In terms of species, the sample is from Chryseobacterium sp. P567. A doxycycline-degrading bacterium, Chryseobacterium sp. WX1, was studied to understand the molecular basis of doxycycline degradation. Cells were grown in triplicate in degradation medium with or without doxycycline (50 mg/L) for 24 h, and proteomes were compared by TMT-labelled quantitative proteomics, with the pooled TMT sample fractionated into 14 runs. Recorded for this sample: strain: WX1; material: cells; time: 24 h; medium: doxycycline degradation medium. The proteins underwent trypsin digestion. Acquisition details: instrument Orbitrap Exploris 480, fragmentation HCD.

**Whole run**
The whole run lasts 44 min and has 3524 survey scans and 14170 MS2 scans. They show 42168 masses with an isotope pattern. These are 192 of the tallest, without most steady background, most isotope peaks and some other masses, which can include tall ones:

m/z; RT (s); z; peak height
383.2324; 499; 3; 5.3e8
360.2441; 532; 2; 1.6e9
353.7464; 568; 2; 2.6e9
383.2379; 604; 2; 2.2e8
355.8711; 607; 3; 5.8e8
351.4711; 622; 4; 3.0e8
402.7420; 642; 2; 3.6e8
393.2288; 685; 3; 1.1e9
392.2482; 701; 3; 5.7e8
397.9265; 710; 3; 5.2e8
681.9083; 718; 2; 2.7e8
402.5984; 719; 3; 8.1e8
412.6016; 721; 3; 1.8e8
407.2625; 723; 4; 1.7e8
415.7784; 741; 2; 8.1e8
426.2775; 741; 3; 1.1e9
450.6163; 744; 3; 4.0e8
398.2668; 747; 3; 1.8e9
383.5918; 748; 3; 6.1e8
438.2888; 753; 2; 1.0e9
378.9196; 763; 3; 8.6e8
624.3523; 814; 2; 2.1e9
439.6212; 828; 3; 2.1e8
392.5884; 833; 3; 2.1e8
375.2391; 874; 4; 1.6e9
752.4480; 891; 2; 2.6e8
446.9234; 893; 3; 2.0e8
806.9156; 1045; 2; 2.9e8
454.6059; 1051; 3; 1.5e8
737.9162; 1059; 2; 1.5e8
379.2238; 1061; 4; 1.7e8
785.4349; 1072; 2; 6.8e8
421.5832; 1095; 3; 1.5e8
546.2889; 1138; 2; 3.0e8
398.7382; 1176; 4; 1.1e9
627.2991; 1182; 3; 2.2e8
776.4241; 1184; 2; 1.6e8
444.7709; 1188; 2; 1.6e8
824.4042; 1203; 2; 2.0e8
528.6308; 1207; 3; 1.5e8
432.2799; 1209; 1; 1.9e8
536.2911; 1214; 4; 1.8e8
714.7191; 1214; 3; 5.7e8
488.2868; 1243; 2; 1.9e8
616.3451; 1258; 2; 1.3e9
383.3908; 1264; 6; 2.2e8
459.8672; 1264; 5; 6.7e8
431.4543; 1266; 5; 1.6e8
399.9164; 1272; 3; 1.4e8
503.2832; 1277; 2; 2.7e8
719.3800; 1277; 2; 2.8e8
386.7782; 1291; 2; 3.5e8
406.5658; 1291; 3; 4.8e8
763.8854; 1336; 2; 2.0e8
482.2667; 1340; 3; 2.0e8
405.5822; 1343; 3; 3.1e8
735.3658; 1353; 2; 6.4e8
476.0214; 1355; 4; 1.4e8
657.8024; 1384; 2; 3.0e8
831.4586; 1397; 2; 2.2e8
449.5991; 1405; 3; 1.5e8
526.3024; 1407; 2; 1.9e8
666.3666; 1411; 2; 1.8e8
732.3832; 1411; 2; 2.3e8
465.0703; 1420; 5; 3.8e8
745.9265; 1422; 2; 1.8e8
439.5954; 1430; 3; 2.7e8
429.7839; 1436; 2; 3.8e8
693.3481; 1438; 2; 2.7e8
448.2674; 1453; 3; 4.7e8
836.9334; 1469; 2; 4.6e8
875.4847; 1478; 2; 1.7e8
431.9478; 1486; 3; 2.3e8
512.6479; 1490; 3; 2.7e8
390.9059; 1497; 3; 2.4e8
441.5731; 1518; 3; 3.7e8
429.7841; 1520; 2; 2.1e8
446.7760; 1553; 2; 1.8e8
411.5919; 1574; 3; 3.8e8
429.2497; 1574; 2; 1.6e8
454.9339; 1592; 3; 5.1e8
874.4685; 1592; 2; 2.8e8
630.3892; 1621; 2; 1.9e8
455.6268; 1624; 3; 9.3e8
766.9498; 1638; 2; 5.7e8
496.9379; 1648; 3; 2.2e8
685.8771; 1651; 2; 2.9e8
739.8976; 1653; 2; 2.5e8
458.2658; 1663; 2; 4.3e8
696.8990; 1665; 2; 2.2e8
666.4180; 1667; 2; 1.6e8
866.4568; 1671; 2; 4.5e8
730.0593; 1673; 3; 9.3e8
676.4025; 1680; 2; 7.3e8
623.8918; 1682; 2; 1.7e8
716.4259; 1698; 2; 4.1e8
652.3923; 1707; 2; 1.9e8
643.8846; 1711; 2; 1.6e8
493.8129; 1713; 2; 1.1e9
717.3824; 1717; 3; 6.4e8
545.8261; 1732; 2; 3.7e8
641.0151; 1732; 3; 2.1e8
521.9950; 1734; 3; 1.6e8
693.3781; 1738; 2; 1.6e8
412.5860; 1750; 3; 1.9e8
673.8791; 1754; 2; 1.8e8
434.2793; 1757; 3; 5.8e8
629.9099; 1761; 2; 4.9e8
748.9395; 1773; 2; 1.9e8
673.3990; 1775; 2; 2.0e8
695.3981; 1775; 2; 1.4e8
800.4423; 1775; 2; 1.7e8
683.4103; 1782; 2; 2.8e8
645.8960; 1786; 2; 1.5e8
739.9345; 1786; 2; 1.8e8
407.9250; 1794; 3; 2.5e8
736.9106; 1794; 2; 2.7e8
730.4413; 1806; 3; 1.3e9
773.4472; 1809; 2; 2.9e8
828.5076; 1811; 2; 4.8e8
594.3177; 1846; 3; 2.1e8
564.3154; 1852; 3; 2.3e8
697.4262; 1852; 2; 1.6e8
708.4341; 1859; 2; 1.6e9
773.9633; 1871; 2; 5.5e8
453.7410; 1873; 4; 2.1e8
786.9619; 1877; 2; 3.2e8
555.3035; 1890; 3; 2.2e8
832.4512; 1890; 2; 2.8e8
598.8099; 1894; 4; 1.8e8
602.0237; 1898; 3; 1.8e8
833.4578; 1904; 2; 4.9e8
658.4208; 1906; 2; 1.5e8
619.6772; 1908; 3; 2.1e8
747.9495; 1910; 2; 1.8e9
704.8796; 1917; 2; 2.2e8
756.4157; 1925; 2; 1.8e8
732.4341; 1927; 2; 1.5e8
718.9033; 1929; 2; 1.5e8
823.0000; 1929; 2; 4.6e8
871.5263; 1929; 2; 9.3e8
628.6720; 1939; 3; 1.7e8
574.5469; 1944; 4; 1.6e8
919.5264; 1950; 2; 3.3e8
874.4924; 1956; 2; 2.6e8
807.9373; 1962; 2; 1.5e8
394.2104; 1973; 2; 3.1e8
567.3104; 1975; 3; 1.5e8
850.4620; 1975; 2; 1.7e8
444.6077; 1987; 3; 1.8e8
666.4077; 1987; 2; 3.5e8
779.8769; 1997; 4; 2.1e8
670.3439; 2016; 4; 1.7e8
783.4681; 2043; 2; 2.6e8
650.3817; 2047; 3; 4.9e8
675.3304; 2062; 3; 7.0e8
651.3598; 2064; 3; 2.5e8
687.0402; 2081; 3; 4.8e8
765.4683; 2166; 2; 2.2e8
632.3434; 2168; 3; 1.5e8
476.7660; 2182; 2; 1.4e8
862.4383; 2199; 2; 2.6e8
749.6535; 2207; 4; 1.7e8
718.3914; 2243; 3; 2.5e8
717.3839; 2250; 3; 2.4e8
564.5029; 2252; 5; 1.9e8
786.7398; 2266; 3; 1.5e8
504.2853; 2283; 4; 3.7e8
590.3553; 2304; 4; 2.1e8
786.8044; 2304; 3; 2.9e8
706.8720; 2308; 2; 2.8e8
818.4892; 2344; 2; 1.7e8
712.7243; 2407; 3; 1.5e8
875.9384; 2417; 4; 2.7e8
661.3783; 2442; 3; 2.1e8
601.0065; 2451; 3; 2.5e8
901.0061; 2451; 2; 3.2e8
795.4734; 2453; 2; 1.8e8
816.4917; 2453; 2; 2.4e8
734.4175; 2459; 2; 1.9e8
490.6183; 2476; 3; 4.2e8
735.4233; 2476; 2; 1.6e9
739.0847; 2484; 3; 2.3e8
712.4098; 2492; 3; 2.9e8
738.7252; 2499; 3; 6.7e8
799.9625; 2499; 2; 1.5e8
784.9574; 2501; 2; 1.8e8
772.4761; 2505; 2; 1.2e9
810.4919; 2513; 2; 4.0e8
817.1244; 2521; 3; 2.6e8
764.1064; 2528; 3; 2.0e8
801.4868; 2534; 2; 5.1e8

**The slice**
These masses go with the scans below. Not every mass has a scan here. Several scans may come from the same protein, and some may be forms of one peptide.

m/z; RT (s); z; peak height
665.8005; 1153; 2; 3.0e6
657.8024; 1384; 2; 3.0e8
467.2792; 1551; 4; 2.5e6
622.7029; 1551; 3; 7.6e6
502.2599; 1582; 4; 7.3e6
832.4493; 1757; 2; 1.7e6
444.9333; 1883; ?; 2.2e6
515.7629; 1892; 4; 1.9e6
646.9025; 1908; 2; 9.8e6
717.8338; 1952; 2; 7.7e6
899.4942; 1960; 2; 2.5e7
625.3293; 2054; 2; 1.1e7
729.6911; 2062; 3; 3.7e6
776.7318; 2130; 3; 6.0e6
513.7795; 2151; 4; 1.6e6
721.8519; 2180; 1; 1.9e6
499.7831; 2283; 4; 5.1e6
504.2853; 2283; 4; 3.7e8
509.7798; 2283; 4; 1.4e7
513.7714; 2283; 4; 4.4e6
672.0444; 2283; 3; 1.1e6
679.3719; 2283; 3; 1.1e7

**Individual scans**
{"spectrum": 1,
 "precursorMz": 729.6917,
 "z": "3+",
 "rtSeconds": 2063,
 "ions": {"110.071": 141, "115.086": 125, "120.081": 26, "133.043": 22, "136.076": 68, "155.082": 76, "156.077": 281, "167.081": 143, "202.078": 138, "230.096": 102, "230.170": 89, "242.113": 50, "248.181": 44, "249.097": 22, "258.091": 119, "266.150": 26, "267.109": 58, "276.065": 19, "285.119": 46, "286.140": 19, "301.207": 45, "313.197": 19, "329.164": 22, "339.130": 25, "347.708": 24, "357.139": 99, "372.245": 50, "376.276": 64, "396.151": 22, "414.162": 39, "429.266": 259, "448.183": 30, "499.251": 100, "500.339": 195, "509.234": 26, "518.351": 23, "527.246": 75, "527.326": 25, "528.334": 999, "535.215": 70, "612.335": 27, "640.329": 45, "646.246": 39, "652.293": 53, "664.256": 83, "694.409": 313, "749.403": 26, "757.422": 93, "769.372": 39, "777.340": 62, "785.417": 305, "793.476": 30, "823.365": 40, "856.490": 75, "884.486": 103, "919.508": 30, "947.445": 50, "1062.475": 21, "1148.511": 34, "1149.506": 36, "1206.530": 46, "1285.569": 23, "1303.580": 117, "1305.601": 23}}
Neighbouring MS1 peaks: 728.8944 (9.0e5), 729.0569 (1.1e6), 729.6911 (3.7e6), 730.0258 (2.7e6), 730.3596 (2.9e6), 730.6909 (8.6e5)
Peptide call: (tmt)-AAGVPC(cam)VPGSDGLIESYEH (99%)
What each peak is:
110.07: H immonium
133.04: C(cam) immonium
136.08: Y immonium
155.08: int. PG
156.08: y1
230.10: int. PC(cam)-CO
230.17: cleaved tag
242.11: int. PGS
258.09: int. PC(cam)
267.11: y2-H2O
285.12: y2
286.14: int. DGL
301.21: b1
357.14: int. PGSD
372.25: b2
414.16: int. PGSDG
429.27: b3
448.18: y3
500.34: a4
527.25: int. PGSDGL
528.33: b4
535.22: y4
646.25: y5-H2O
652.29: y12++
664.26: y5
757.42: a6
777.34: y6
785.42: b6
856.49: a7
884.49: b7
947.45: y8
1062.48: y9
1149.51: y10
1206.53: y11
1285.57: y12-H2O
1303.58: y12

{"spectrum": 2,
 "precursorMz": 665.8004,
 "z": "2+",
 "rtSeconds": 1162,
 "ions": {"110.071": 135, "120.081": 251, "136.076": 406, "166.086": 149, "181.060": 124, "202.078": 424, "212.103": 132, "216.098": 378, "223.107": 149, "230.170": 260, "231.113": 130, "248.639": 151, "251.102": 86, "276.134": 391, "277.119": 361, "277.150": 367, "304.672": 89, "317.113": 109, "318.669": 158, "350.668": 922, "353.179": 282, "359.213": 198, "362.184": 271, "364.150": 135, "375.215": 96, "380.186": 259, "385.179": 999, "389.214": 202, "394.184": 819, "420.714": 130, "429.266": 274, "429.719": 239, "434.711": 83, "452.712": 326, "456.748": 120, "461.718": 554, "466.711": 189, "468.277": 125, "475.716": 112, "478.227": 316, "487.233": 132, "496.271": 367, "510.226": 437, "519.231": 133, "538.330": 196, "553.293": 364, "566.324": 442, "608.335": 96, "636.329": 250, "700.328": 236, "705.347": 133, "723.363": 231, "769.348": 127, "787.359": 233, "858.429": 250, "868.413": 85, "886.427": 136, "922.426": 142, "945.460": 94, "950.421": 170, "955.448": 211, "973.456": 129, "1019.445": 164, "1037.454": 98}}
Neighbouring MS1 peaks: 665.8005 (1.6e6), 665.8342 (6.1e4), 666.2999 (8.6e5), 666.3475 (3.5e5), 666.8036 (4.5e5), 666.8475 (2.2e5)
Peptide call: (tmt)-EHGM(ox)SYSQF (99%)
What each peak is:
110.07: H immonium
120.08: F immonium
136.08: Y immonium
166.09: y1
216.10: int. SQ
223.11: int. SY-CO
230.17: cleaved tag
251.10: int. SY
276.13: y2-H2O
277.12: y2-NH3
350.67: b4++
359.21: b1
364.15: y3-NH3
385.18: b5-H2O++
394.18: b5++
466.71: b6-H2O++
468.28: a2
475.72: b6++
496.27: b2
510.23: b7-H2O++
519.23: b7++
553.29: b3
636.33: b4-CH4SO
700.33: b4
723.36: b5-CH4SO
769.35: b5-H2O
787.36: b5
886.43: b6-CH4SO
922.43: a6
950.42: b6
973.46: b7-CH4SO
1019.45: b7-H2O
1037.45: b7

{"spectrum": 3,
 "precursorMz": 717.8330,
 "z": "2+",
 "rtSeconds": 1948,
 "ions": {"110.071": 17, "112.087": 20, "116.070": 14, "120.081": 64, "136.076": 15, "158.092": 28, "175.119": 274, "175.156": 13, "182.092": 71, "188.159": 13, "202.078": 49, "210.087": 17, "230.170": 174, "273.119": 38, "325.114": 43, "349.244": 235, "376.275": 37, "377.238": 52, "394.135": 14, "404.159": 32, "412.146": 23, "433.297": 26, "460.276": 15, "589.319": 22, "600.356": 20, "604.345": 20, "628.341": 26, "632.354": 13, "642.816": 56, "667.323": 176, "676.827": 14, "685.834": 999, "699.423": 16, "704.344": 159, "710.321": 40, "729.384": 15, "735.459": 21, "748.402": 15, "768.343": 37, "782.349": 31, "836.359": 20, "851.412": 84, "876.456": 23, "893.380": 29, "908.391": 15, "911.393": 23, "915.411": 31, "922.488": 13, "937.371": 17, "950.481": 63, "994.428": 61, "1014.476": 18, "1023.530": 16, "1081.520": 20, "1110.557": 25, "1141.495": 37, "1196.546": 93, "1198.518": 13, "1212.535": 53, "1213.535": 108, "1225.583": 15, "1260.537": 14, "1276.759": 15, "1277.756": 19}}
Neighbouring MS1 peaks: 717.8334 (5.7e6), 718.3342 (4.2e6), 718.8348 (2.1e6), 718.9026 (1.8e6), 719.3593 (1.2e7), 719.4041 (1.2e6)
Peptide call: (tmt)-FM(ox)EDFVMDR (99%)
What each peak is:
112.09: R-NH3 immonium
120.08: F immonium
158.09: y1-NH3
175.12: y1
230.17: cleaved tag
273.12: y2-NH3
349.24: a1
377.24: b1
404.16: y3-NH3
460.28: b2-CH4SO
589.32: b3-CH4SO
667.32: y5
685.83: p-CH4SO++
704.34: b4-CH4SO
768.34: b4
782.35: y6
851.41: b5-CH4SO
893.38: y7-H2O
911.39: y7
915.41: b5
950.48: b6-CH4SO
994.43: y8-CH4SO
1014.48: b6
1081.52: b7-CH4SO
1196.55: b8-CH4SO
1260.54: b8

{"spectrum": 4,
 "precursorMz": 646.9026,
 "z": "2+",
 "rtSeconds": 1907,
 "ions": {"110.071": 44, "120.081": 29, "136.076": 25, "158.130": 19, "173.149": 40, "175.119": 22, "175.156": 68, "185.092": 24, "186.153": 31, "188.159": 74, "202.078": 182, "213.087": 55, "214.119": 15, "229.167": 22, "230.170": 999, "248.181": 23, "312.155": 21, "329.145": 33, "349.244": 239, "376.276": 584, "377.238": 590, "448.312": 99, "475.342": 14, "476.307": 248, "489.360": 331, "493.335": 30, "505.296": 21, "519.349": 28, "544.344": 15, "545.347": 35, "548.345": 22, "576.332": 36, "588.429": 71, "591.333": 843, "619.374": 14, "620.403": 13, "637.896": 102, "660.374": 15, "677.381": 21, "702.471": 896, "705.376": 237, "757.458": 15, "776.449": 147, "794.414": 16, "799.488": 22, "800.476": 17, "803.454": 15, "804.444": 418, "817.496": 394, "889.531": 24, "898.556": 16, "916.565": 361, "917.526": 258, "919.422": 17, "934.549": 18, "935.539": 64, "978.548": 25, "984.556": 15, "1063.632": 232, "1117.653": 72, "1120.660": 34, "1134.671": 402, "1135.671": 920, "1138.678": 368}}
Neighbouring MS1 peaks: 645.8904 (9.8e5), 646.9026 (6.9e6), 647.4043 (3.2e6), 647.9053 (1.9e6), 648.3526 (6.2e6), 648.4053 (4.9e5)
Peptide call: (tmt)-FVDGGVIK(tmt) (85%)
What each peak is:
120.08: F immonium
214.12: int. GGV
230.17: cleaved tag
329.15: int. VDGG
349.24: a1
376.28: y1
377.24: b1
448.31: a2
476.31: b2
489.36: y2
588.43: y3
591.33: b3
637.90: p-H2O++
677.38: a5
702.47: y5
705.38: b5
776.45: a6
799.49: y6-H2O
800.48: y6-NH3
804.44: b6
817.50: y6
889.53: a7
898.56: y7-H2O
916.57: y7
917.53: b7

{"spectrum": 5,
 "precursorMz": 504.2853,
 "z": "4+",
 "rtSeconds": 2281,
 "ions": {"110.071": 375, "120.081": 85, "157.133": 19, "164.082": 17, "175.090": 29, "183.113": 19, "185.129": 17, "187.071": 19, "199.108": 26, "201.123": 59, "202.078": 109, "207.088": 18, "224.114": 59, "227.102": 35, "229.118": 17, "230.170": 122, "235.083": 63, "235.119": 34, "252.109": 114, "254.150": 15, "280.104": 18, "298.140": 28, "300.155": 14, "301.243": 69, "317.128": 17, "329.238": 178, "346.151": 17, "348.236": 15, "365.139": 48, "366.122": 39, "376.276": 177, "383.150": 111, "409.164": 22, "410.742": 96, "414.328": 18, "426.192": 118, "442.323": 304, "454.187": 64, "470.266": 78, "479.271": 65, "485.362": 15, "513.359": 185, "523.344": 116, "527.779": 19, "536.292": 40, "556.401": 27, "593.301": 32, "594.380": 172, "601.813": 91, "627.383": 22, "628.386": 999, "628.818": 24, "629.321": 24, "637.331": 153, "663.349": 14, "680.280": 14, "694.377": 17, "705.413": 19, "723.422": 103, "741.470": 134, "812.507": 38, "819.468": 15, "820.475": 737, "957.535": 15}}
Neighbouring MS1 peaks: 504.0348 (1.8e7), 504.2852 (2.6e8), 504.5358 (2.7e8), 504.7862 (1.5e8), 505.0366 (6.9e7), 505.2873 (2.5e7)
Peptide call: (tmt)-VLADLAMNHPEAFK(tmt) (99%)
What each peak is:
110.07: H immonium
120.08: F immonium
157.13: int. LA-CO
185.13: int. LA
187.07: int. AD
199.11: int. PE-CO
201.12: int. DL-CO
224.11: int. NH-CO
227.10: int. PE
229.12: int. DL
230.17: cleaved tag
235.12: int. HP
252.11: int. NH
298.14: int. PEA
300.16: int. LAD
301.24: a1
317.13: int. AMN
329.24: b1
376.28: y1
383.15: int. MNH
410.74: y5++
414.33: a2
442.32: b2
454.19: int. AMNH
470.27: y6-H2O++
479.27: y6++
485.36: a3
513.36: b3
523.34: y2
527.78: y7-NH3++
536.29: y7++
593.30: y8-NH3++
594.38: y3
601.81: y8++
628.39: b4
628.82: y9-NH3++
629.32: y9-NH3++ isotope
637.33: y9++
705.41: y4-H2O
723.42: y4
741.47: b5
812.51: b6
820.48: y5
957.54: y6

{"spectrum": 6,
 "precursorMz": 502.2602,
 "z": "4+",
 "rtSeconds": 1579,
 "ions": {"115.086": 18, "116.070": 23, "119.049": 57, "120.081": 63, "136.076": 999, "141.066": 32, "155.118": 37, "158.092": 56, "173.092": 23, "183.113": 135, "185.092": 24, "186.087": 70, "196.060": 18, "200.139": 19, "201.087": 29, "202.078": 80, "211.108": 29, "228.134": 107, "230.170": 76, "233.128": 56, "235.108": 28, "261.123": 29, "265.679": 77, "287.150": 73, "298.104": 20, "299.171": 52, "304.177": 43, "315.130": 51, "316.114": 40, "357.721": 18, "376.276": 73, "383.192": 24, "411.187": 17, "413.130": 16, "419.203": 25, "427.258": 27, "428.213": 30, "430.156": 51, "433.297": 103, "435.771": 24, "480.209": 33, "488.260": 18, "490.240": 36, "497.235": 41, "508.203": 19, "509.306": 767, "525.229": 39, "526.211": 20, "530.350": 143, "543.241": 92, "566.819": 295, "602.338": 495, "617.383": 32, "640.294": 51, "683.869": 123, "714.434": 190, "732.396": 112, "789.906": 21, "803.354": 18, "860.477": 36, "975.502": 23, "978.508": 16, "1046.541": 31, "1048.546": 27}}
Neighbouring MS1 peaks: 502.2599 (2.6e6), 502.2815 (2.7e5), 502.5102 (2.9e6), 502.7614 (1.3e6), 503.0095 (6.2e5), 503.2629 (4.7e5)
Peptide call: INAEDPYADFRPSPGK(tmt) (99%)
What each peak is:
120.08: F immonium
136.08: Y immonium
158.09: int. NA-CO
173.09: int. AE-CO
185.09: int. PS
186.09: int. NA
200.14: a2
201.09: int. AE
211.11: b2-NH3
228.13: b2
230.17: cleaved tag
233.13: int. PY-CO
235.11: int. YA
261.12: int. PY
265.68: y3++
298.10: int. AED-H2O
299.17: b3
304.18: int. FR
315.13: int. NAE
316.11: int. AED
357.72: y5++
376.28: y1
411.19: b4-NH3
419.20: int. DFR
427.26: y6-NH3++
428.21: b4
430.16: int. NAED
433.30: y2
435.77: y6++
488.26: int. FRPS
490.24: int. ADFR
509.31: y7++
525.23: b5-H2O
526.21: b5-NH3
530.35: y3
543.24: b5
566.82: y8++
602.34: y9++
617.38: y4
640.29: b6
683.87: y10++
714.43: y5
732.40: y11++
789.91: y12++
803.35: b7

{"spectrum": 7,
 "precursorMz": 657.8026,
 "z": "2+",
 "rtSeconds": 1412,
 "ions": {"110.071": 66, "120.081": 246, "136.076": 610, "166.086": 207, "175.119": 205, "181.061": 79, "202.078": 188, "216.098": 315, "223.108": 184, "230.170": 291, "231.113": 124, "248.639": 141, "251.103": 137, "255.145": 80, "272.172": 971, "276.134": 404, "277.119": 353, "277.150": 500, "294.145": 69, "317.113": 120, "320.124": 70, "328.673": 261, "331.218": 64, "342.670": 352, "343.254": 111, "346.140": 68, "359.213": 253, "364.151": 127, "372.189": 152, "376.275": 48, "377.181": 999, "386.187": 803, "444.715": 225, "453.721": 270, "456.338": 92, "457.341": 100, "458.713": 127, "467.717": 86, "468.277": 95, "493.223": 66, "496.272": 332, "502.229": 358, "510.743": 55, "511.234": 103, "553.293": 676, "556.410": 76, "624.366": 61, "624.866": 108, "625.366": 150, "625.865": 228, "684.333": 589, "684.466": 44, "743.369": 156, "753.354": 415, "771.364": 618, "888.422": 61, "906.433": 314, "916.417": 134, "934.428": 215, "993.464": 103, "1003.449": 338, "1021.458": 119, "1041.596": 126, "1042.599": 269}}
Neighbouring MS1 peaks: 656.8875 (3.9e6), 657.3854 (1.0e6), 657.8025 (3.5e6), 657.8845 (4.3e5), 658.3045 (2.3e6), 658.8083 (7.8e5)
Relative to scan 2, this peptide measures about 16.00 Da lighter. The peaks in common include scan 2's b1, b2, b3 and y1. Moved by the same mass, divided by the ion's charge: that scan's b4 to 684.33, b4++ to 342.67, b5 to 771.36, b5++ to 386.19, b6 to 934.43.
Peptide call: (tmt)-EHGMSYSQF (99%)
What each peak is:
110.07: H immonium
120.08: F immonium
136.08: Y immonium
166.09: y1
216.10: int. SQ
223.11: int. SY-CO
230.17: cleaved tag
251.10: int. SY
276.13: y2-H2O
277.12: y2-NH3
294.15: y2
331.22: a1
342.67: b4++
359.21: b1
364.15: y3-NH3
377.18: b5-H2O++
386.19: b5++
458.71: b6-H2O++
467.72: b6++
468.28: a2
496.27: b2
502.23: b7-H2O++
511.23: b7++
553.29: b3
684.33: b4
743.37: a5
753.35: b5-H2O
771.36: b5
906.43: a6
916.42: b6-H2O
934.43: b6
993.46: a7
1003.45: b7-H2O
1021.46: b7

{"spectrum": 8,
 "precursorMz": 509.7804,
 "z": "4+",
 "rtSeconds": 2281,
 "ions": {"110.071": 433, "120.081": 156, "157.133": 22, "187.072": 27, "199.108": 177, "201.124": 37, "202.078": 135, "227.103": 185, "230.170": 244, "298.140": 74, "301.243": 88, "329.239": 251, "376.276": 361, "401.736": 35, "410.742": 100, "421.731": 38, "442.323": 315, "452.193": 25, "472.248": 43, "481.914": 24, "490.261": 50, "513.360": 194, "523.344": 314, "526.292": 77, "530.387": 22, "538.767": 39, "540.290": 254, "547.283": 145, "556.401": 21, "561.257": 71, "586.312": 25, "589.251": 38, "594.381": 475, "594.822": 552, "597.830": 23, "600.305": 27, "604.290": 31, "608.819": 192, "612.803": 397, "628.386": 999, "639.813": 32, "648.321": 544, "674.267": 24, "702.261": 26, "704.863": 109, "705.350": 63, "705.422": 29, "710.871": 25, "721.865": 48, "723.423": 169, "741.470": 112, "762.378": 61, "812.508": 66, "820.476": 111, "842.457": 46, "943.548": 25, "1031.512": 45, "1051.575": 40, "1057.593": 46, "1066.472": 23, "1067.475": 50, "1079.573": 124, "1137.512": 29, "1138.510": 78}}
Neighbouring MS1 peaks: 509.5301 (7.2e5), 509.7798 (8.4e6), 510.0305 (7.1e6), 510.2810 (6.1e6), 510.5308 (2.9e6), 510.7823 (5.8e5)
Compared with scan 5, this peptide measures about 21.98 Da heavier. Shared peaks include that scan's b2, b3, b4, b5, b6, y1, y2 and y3. Moved by the same mass, divided by the ion's charge: scan 5's y5 to 842.46, y5++ to 421.73, y6++ to 490.26, y7++ to 547.28, y8++ to 612.80.
Peptide call: (tmt)-VLADLAMNHPEAFK(tmt) and a sodium ion in place of a proton (+21.982 Da), position not fixed by the fragments (90%)
What each peak is:
110.07: H immonium
120.08: F immonium
187.07: int. AD
230.17: cleaved tag
301.24: a1
329.24: b1
376.28: y1
421.73: y5++
442.32: b2
490.26: y6++
513.36: b3
523.34: y2
538.77: y7-NH3++
547.28: y7++
594.38: y3
597.83: b9++
604.29: y8-NH3++
612.80: y8++
628.39: b4
639.81: y9-NH3++
648.32: y9++
704.86: y10++
721.87: b11++
741.47: b5
762.38: y11++
812.51: b6
842.46: y5
943.55: b7
1057.59: b8

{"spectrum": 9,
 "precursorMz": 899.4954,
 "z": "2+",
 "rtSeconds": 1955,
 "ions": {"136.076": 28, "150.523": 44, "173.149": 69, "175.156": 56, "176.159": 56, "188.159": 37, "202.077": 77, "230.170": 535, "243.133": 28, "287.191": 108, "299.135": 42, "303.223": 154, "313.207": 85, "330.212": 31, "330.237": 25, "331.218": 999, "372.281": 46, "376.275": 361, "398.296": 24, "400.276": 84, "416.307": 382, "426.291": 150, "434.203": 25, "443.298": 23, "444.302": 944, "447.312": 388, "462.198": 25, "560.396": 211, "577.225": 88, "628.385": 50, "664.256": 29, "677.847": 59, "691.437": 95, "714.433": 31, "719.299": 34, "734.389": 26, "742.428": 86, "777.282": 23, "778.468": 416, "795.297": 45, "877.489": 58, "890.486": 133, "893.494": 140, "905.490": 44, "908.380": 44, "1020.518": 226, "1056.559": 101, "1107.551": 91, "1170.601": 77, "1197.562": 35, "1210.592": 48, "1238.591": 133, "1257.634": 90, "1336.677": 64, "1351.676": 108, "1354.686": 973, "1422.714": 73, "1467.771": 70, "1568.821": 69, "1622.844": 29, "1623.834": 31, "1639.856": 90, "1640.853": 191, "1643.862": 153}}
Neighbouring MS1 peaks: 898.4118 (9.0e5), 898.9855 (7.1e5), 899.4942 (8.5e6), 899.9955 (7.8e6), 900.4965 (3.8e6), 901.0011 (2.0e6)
Peptide call: (tmt)-TIPSNYDSMIAK(tmt) (99%)
What each peak is:
136.08: Y immonium
230.17: cleaved tag
299.14: int. PSN
303.22: a1
331.22: b1
376.28: y1
416.31: a2
426.29: b2-H2O
444.30: b2
447.31: y2
462.20: int. PSNY
560.40: y3
577.23: int. PSNYD
628.39: b4
664.26: int. PSNYDS
677.85: y10++
691.44: y4
714.43: a5
734.39: y11++
742.43: b5
778.47: y5
890.49: p-H2O++
893.49: y6
905.49: b6
1020.52: b7
1056.56: y7
1107.55: b8
1170.60: y8
1210.59: a9
1238.59: b9
1257.63: y9
1336.68: y10-H2O
1351.68: b10
1354.69: y10
1422.71: b11
1467.77: y11

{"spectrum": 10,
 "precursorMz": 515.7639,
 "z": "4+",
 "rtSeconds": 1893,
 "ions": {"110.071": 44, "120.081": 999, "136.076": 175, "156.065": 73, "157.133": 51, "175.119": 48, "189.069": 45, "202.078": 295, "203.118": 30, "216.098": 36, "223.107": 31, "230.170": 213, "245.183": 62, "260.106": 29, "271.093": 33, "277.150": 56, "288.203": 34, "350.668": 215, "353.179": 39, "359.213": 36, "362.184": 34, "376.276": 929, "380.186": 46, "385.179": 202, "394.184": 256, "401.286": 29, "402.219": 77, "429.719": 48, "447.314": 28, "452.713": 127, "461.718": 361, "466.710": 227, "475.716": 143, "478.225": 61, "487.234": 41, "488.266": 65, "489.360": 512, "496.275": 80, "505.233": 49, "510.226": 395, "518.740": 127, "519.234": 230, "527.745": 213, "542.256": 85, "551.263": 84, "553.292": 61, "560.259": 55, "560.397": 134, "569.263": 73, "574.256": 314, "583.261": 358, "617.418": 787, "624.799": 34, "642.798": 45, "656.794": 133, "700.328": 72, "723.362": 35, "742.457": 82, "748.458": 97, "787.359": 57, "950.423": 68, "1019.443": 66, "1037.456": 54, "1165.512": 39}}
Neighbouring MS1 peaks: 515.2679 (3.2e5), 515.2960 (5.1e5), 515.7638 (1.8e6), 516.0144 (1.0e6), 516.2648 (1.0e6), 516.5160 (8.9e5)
Against scan 2, this peptide measures about 729.44 Da heavier. The peaks in common include that scan's b4, b4++, b5, b5++, b6, b6++, b7 and b7++.
Peptide call: (tmt)-EHGM(ox)SYSQFMGALK(tmt) (99%)
What each peak is:
110.07: H immonium
120.08: F immonium
136.08: Y immonium
189.07: int. MG
216.10: int. SQ
230.17: cleaved tag
245.18: y2++
260.11: int. MGA
277.15: b3++
350.67: b4++
359.21: b1
376.28: y1
385.18: b5-H2O++
394.18: b5++
466.71: b6-H2O++
475.72: b6++
489.36: y2
496.28: b2
510.23: b7-H2O++
519.23: b7++
553.29: b3
560.40: y3
574.26: b8-H2O++
583.26: b8++
617.42: y4
656.79: b9++
700.33: b4
723.36: b5-CH4SO
748.46: y5
787.36: b5
950.42: b6
1019.44: b7-H2O
1037.46: b7
1165.51: b8

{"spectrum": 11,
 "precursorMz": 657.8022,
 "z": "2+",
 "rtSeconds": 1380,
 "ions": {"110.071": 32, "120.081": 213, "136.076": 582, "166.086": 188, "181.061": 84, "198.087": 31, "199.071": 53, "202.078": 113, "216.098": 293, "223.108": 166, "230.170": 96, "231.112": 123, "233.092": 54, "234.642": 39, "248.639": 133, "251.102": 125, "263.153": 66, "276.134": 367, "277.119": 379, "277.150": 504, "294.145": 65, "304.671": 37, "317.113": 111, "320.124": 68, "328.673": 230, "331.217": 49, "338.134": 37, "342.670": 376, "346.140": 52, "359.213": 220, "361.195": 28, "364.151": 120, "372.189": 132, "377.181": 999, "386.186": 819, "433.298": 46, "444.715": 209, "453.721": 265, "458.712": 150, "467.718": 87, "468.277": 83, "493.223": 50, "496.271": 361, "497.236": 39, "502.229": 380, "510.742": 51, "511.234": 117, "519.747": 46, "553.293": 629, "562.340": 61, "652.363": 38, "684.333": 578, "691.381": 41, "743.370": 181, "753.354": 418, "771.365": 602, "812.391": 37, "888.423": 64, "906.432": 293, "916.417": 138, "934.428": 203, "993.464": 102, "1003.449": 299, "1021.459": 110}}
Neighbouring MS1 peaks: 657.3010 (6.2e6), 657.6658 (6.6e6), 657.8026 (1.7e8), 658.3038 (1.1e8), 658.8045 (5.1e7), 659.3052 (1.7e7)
The same precursor as scan 7. The peaks in common include scan 7's b5, b5++, b6, b6++, b7, b7++, y1 and y2.
Peptide call: (tmt)-EHGMSYSQF (99%)
What each peak is:
110.07: H immonium
120.08: F immonium
136.08: Y immonium
166.09: y1
198.09: int. SQ-H2O
216.10: int. SQ
223.11: int. SY-CO
230.17: cleaved tag
233.09: int. SY-H2O
251.10: int. SY
276.13: y2-H2O
277.12: y2-NH3
294.15: y2
320.12: int. SYS-H2O
331.22: a1
338.13: int. SYS
342.67: b4++
359.21: b1
364.15: y3-NH3
377.18: b5-H2O++
386.19: b5++
458.71: b6-H2O++
467.72: b6++
468.28: a2
496.27: b2
502.23: b7-H2O++
511.23: b7++
553.29: b3
684.33: b4
743.37: a5
753.35: b5-H2O
771.37: b5
906.43: a6
916.42: b6-H2O
934.43: b6
993.46: a7
1003.45: b7-H2O
1021.46: b7

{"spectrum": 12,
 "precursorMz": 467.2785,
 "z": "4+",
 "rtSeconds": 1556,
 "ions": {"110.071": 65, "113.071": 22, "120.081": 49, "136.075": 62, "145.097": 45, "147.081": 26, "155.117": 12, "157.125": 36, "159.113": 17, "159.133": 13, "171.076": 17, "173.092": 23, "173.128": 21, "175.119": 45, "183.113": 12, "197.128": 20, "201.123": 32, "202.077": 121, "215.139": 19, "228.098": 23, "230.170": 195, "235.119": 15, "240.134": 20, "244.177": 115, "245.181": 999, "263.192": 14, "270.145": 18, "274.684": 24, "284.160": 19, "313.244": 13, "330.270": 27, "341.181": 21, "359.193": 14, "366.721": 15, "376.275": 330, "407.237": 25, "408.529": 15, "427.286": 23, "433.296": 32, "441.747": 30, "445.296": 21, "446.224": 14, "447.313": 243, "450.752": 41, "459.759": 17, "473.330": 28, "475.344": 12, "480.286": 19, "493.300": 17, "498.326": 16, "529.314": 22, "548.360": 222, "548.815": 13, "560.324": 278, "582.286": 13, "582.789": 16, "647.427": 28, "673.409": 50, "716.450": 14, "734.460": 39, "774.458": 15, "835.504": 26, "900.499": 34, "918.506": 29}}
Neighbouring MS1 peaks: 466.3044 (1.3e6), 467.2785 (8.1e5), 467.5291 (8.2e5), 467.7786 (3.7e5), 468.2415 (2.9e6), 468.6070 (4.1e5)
Peptide call: K(tmt)SDLTGSITSVTAK(tmt) (95%); or (tmt)-KSDLTGSITSVTAK(tmt) (5%)
What each peak is under the best match:
230.17: cleaved tag
274.68: y3++
330.27: a1
359.19: int. LTGS
376.28: y1
407.24: b6-H2O++
427.29: b2-H2O
445.30: b2
447.31: y2
450.75: b7-H2O++
459.76: b7++
548.36: y3
560.32: b3
647.43: y4
673.41: b4
716.45: y5-H2O
734.46: y5
774.46: b5
835.50: y6
900.50: b7-H2O
918.51: b7

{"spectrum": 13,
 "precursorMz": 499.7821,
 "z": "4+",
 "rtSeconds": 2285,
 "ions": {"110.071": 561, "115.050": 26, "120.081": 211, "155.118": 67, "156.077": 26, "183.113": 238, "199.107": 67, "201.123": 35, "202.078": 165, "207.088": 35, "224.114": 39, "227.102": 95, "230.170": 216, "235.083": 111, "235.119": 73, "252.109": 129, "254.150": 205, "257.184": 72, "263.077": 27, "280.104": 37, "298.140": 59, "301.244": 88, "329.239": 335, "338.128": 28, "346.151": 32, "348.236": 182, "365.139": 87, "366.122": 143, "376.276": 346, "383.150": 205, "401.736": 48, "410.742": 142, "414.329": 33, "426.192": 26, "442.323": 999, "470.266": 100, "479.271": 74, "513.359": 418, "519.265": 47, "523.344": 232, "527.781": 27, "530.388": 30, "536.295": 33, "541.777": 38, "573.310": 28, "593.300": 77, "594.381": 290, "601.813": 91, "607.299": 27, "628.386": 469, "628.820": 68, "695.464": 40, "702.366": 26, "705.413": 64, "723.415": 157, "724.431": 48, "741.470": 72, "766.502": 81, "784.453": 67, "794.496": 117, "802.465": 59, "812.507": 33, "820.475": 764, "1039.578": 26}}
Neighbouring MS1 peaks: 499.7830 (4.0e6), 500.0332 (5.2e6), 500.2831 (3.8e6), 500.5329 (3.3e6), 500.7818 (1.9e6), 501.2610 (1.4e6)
Peptide call: no reliable match

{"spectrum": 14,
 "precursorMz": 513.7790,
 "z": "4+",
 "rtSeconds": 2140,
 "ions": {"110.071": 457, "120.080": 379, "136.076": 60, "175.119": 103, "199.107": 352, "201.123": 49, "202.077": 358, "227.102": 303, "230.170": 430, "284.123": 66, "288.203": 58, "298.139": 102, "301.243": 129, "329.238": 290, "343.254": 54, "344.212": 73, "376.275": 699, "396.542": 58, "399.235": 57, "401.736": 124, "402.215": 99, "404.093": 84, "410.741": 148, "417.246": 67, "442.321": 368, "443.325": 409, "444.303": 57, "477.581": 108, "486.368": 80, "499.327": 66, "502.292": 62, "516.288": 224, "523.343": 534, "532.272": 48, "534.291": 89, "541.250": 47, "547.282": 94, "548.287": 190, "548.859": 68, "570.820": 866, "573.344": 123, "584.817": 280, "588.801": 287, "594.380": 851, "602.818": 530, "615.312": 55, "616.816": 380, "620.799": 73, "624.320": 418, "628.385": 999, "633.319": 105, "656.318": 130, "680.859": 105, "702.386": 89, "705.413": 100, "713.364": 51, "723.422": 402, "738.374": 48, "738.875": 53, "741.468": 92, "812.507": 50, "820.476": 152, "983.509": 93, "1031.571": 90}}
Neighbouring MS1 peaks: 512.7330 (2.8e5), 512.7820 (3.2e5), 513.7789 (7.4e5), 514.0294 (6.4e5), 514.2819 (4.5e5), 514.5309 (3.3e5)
Peptide call: no confident match

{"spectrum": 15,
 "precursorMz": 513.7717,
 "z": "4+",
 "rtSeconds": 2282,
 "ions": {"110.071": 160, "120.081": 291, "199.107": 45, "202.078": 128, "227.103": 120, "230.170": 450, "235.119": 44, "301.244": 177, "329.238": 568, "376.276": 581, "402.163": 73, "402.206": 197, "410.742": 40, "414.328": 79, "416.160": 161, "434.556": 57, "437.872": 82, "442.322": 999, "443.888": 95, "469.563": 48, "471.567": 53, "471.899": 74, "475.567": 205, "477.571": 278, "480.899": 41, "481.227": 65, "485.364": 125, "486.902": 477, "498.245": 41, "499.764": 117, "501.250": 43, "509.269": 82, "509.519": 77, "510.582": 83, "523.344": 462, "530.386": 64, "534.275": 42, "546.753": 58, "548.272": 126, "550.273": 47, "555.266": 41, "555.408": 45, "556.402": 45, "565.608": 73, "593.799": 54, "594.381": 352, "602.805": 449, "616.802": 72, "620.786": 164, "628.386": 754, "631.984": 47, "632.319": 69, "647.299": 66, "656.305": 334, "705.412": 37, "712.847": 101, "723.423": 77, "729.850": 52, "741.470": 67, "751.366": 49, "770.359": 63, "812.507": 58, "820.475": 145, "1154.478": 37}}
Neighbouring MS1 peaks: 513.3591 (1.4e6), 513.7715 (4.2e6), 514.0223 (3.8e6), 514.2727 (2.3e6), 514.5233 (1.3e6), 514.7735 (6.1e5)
Peptide call: unassigned

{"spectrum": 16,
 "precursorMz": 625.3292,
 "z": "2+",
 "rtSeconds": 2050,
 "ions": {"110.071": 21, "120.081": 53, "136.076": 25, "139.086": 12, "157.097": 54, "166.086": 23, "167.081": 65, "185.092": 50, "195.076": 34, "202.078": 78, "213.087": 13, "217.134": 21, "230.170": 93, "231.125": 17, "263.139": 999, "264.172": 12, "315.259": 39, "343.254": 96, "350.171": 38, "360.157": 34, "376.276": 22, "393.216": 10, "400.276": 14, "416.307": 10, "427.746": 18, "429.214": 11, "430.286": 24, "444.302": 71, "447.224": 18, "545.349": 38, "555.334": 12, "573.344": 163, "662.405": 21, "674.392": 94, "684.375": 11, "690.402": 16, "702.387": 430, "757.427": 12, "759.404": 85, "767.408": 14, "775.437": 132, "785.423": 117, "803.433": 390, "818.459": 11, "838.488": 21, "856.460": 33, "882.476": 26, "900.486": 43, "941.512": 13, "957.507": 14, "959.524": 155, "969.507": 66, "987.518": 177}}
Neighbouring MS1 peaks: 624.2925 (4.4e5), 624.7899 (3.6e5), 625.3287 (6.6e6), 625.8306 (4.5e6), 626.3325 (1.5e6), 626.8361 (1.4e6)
Peptide call: (tmt)-LTEETPSPF (99%)
What each peak is:
120.08: F immonium
157.10: int. PS-CO
166.09: y1
167.08: int. PS-H2O
185.09: int. PS
230.17: cleaved tag
263.14: y2
315.26: a1
343.25: b1
350.17: y3
416.31: a2
429.21: y4-H2O
444.30: b2
447.22: y4
545.35: a3
555.33: b3-H2O
573.34: b3
674.39: a4
684.38: b4-H2O
702.39: b4
775.44: a5
785.42: b5-H2O
803.43: b5
882.48: b6-H2O
900.49: b6
959.52: a7
969.51: b7-H2O
987.52: b7

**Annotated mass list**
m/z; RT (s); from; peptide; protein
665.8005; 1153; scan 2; (tmt)-EHGM(ox)SYSQF; rplT
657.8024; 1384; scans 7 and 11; (tmt)-EHGMSYSQF; rplT
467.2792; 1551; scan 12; K(tmt)SDLTGSITSVTAK(tmt) (site uncertain); SusC/RagA family TonB-linked outer membrane protein (A0A4U8VJA6)
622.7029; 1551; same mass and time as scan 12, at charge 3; K(tmt)SDLTGSITSVTAK(tmt) (site uncertain); SusC/RagA family TonB-linked outer membrane protein (A0A4U8VJA6)
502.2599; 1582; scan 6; INAEDPYADFRPSPGK(tmt); accC
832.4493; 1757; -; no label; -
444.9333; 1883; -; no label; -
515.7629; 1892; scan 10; (tmt)-EHGM(ox)SYSQFMGALK(tmt); rplT
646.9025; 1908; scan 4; (tmt)-FVDGGVIK(tmt); SusC/RagA family TonB-linked outer membrane protein (A0A4U8VJA6)
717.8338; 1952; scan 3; (tmt)-FM(ox)EDFVMDR; accC
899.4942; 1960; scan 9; (tmt)-TIPSNYDSMIAK(tmt); accC
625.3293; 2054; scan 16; (tmt)-LTEETPSPF; accC
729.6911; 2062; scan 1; (tmt)-AAGVPC(cam)VPGSDGLIESYEH; accC
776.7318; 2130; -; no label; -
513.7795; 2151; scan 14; no label; -
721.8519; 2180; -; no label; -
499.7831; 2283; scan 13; no label; -
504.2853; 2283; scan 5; (tmt)-VLADLAMNHPEAFK(tmt); rplT
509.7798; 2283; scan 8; (tmt)-VLADLAMNHPEAFK(tmt), carrying a sodium ion in place of a proton (+21.982 Da) at an undetermined site; rplT
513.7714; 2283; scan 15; no label; -
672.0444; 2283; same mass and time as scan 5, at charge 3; (tmt)-VLADLAMNHPEAFK(tmt); rplT
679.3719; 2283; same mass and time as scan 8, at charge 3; (tmt)-VLADLAMNHPEAFK(tmt) with a sodium ion in place of a proton (+21.982 Da); the site is not settled; rplT

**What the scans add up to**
- Scans 1, 3, 6, 9 and 16: 5 peptides of Biotin carboxylase (accC, A0A1Z3W569, Chryseobacterium indologenes). These scans cover residues 125-143, 238-246, 337-352, 375-386 and 438-446 of its 451 residues.
- Scans 2, 5, 7, 8, 10 and 11: 3 peptides of Large ribosomal subunit protein bL20 (rplT, A0A1Z3W0L1, Chryseobacterium indologenes). These scans cover residues 71-84 and 94-107 of its 114 residues.
- Scans 4 and 12: 2 peptides of SusC/RagA family TonB-linked outer membrane protein (EG352_00080, A0A4U8VJA6, Chryseobacterium indologenes). These scans cover residues 48-61 and 300-307 of its 919 residues.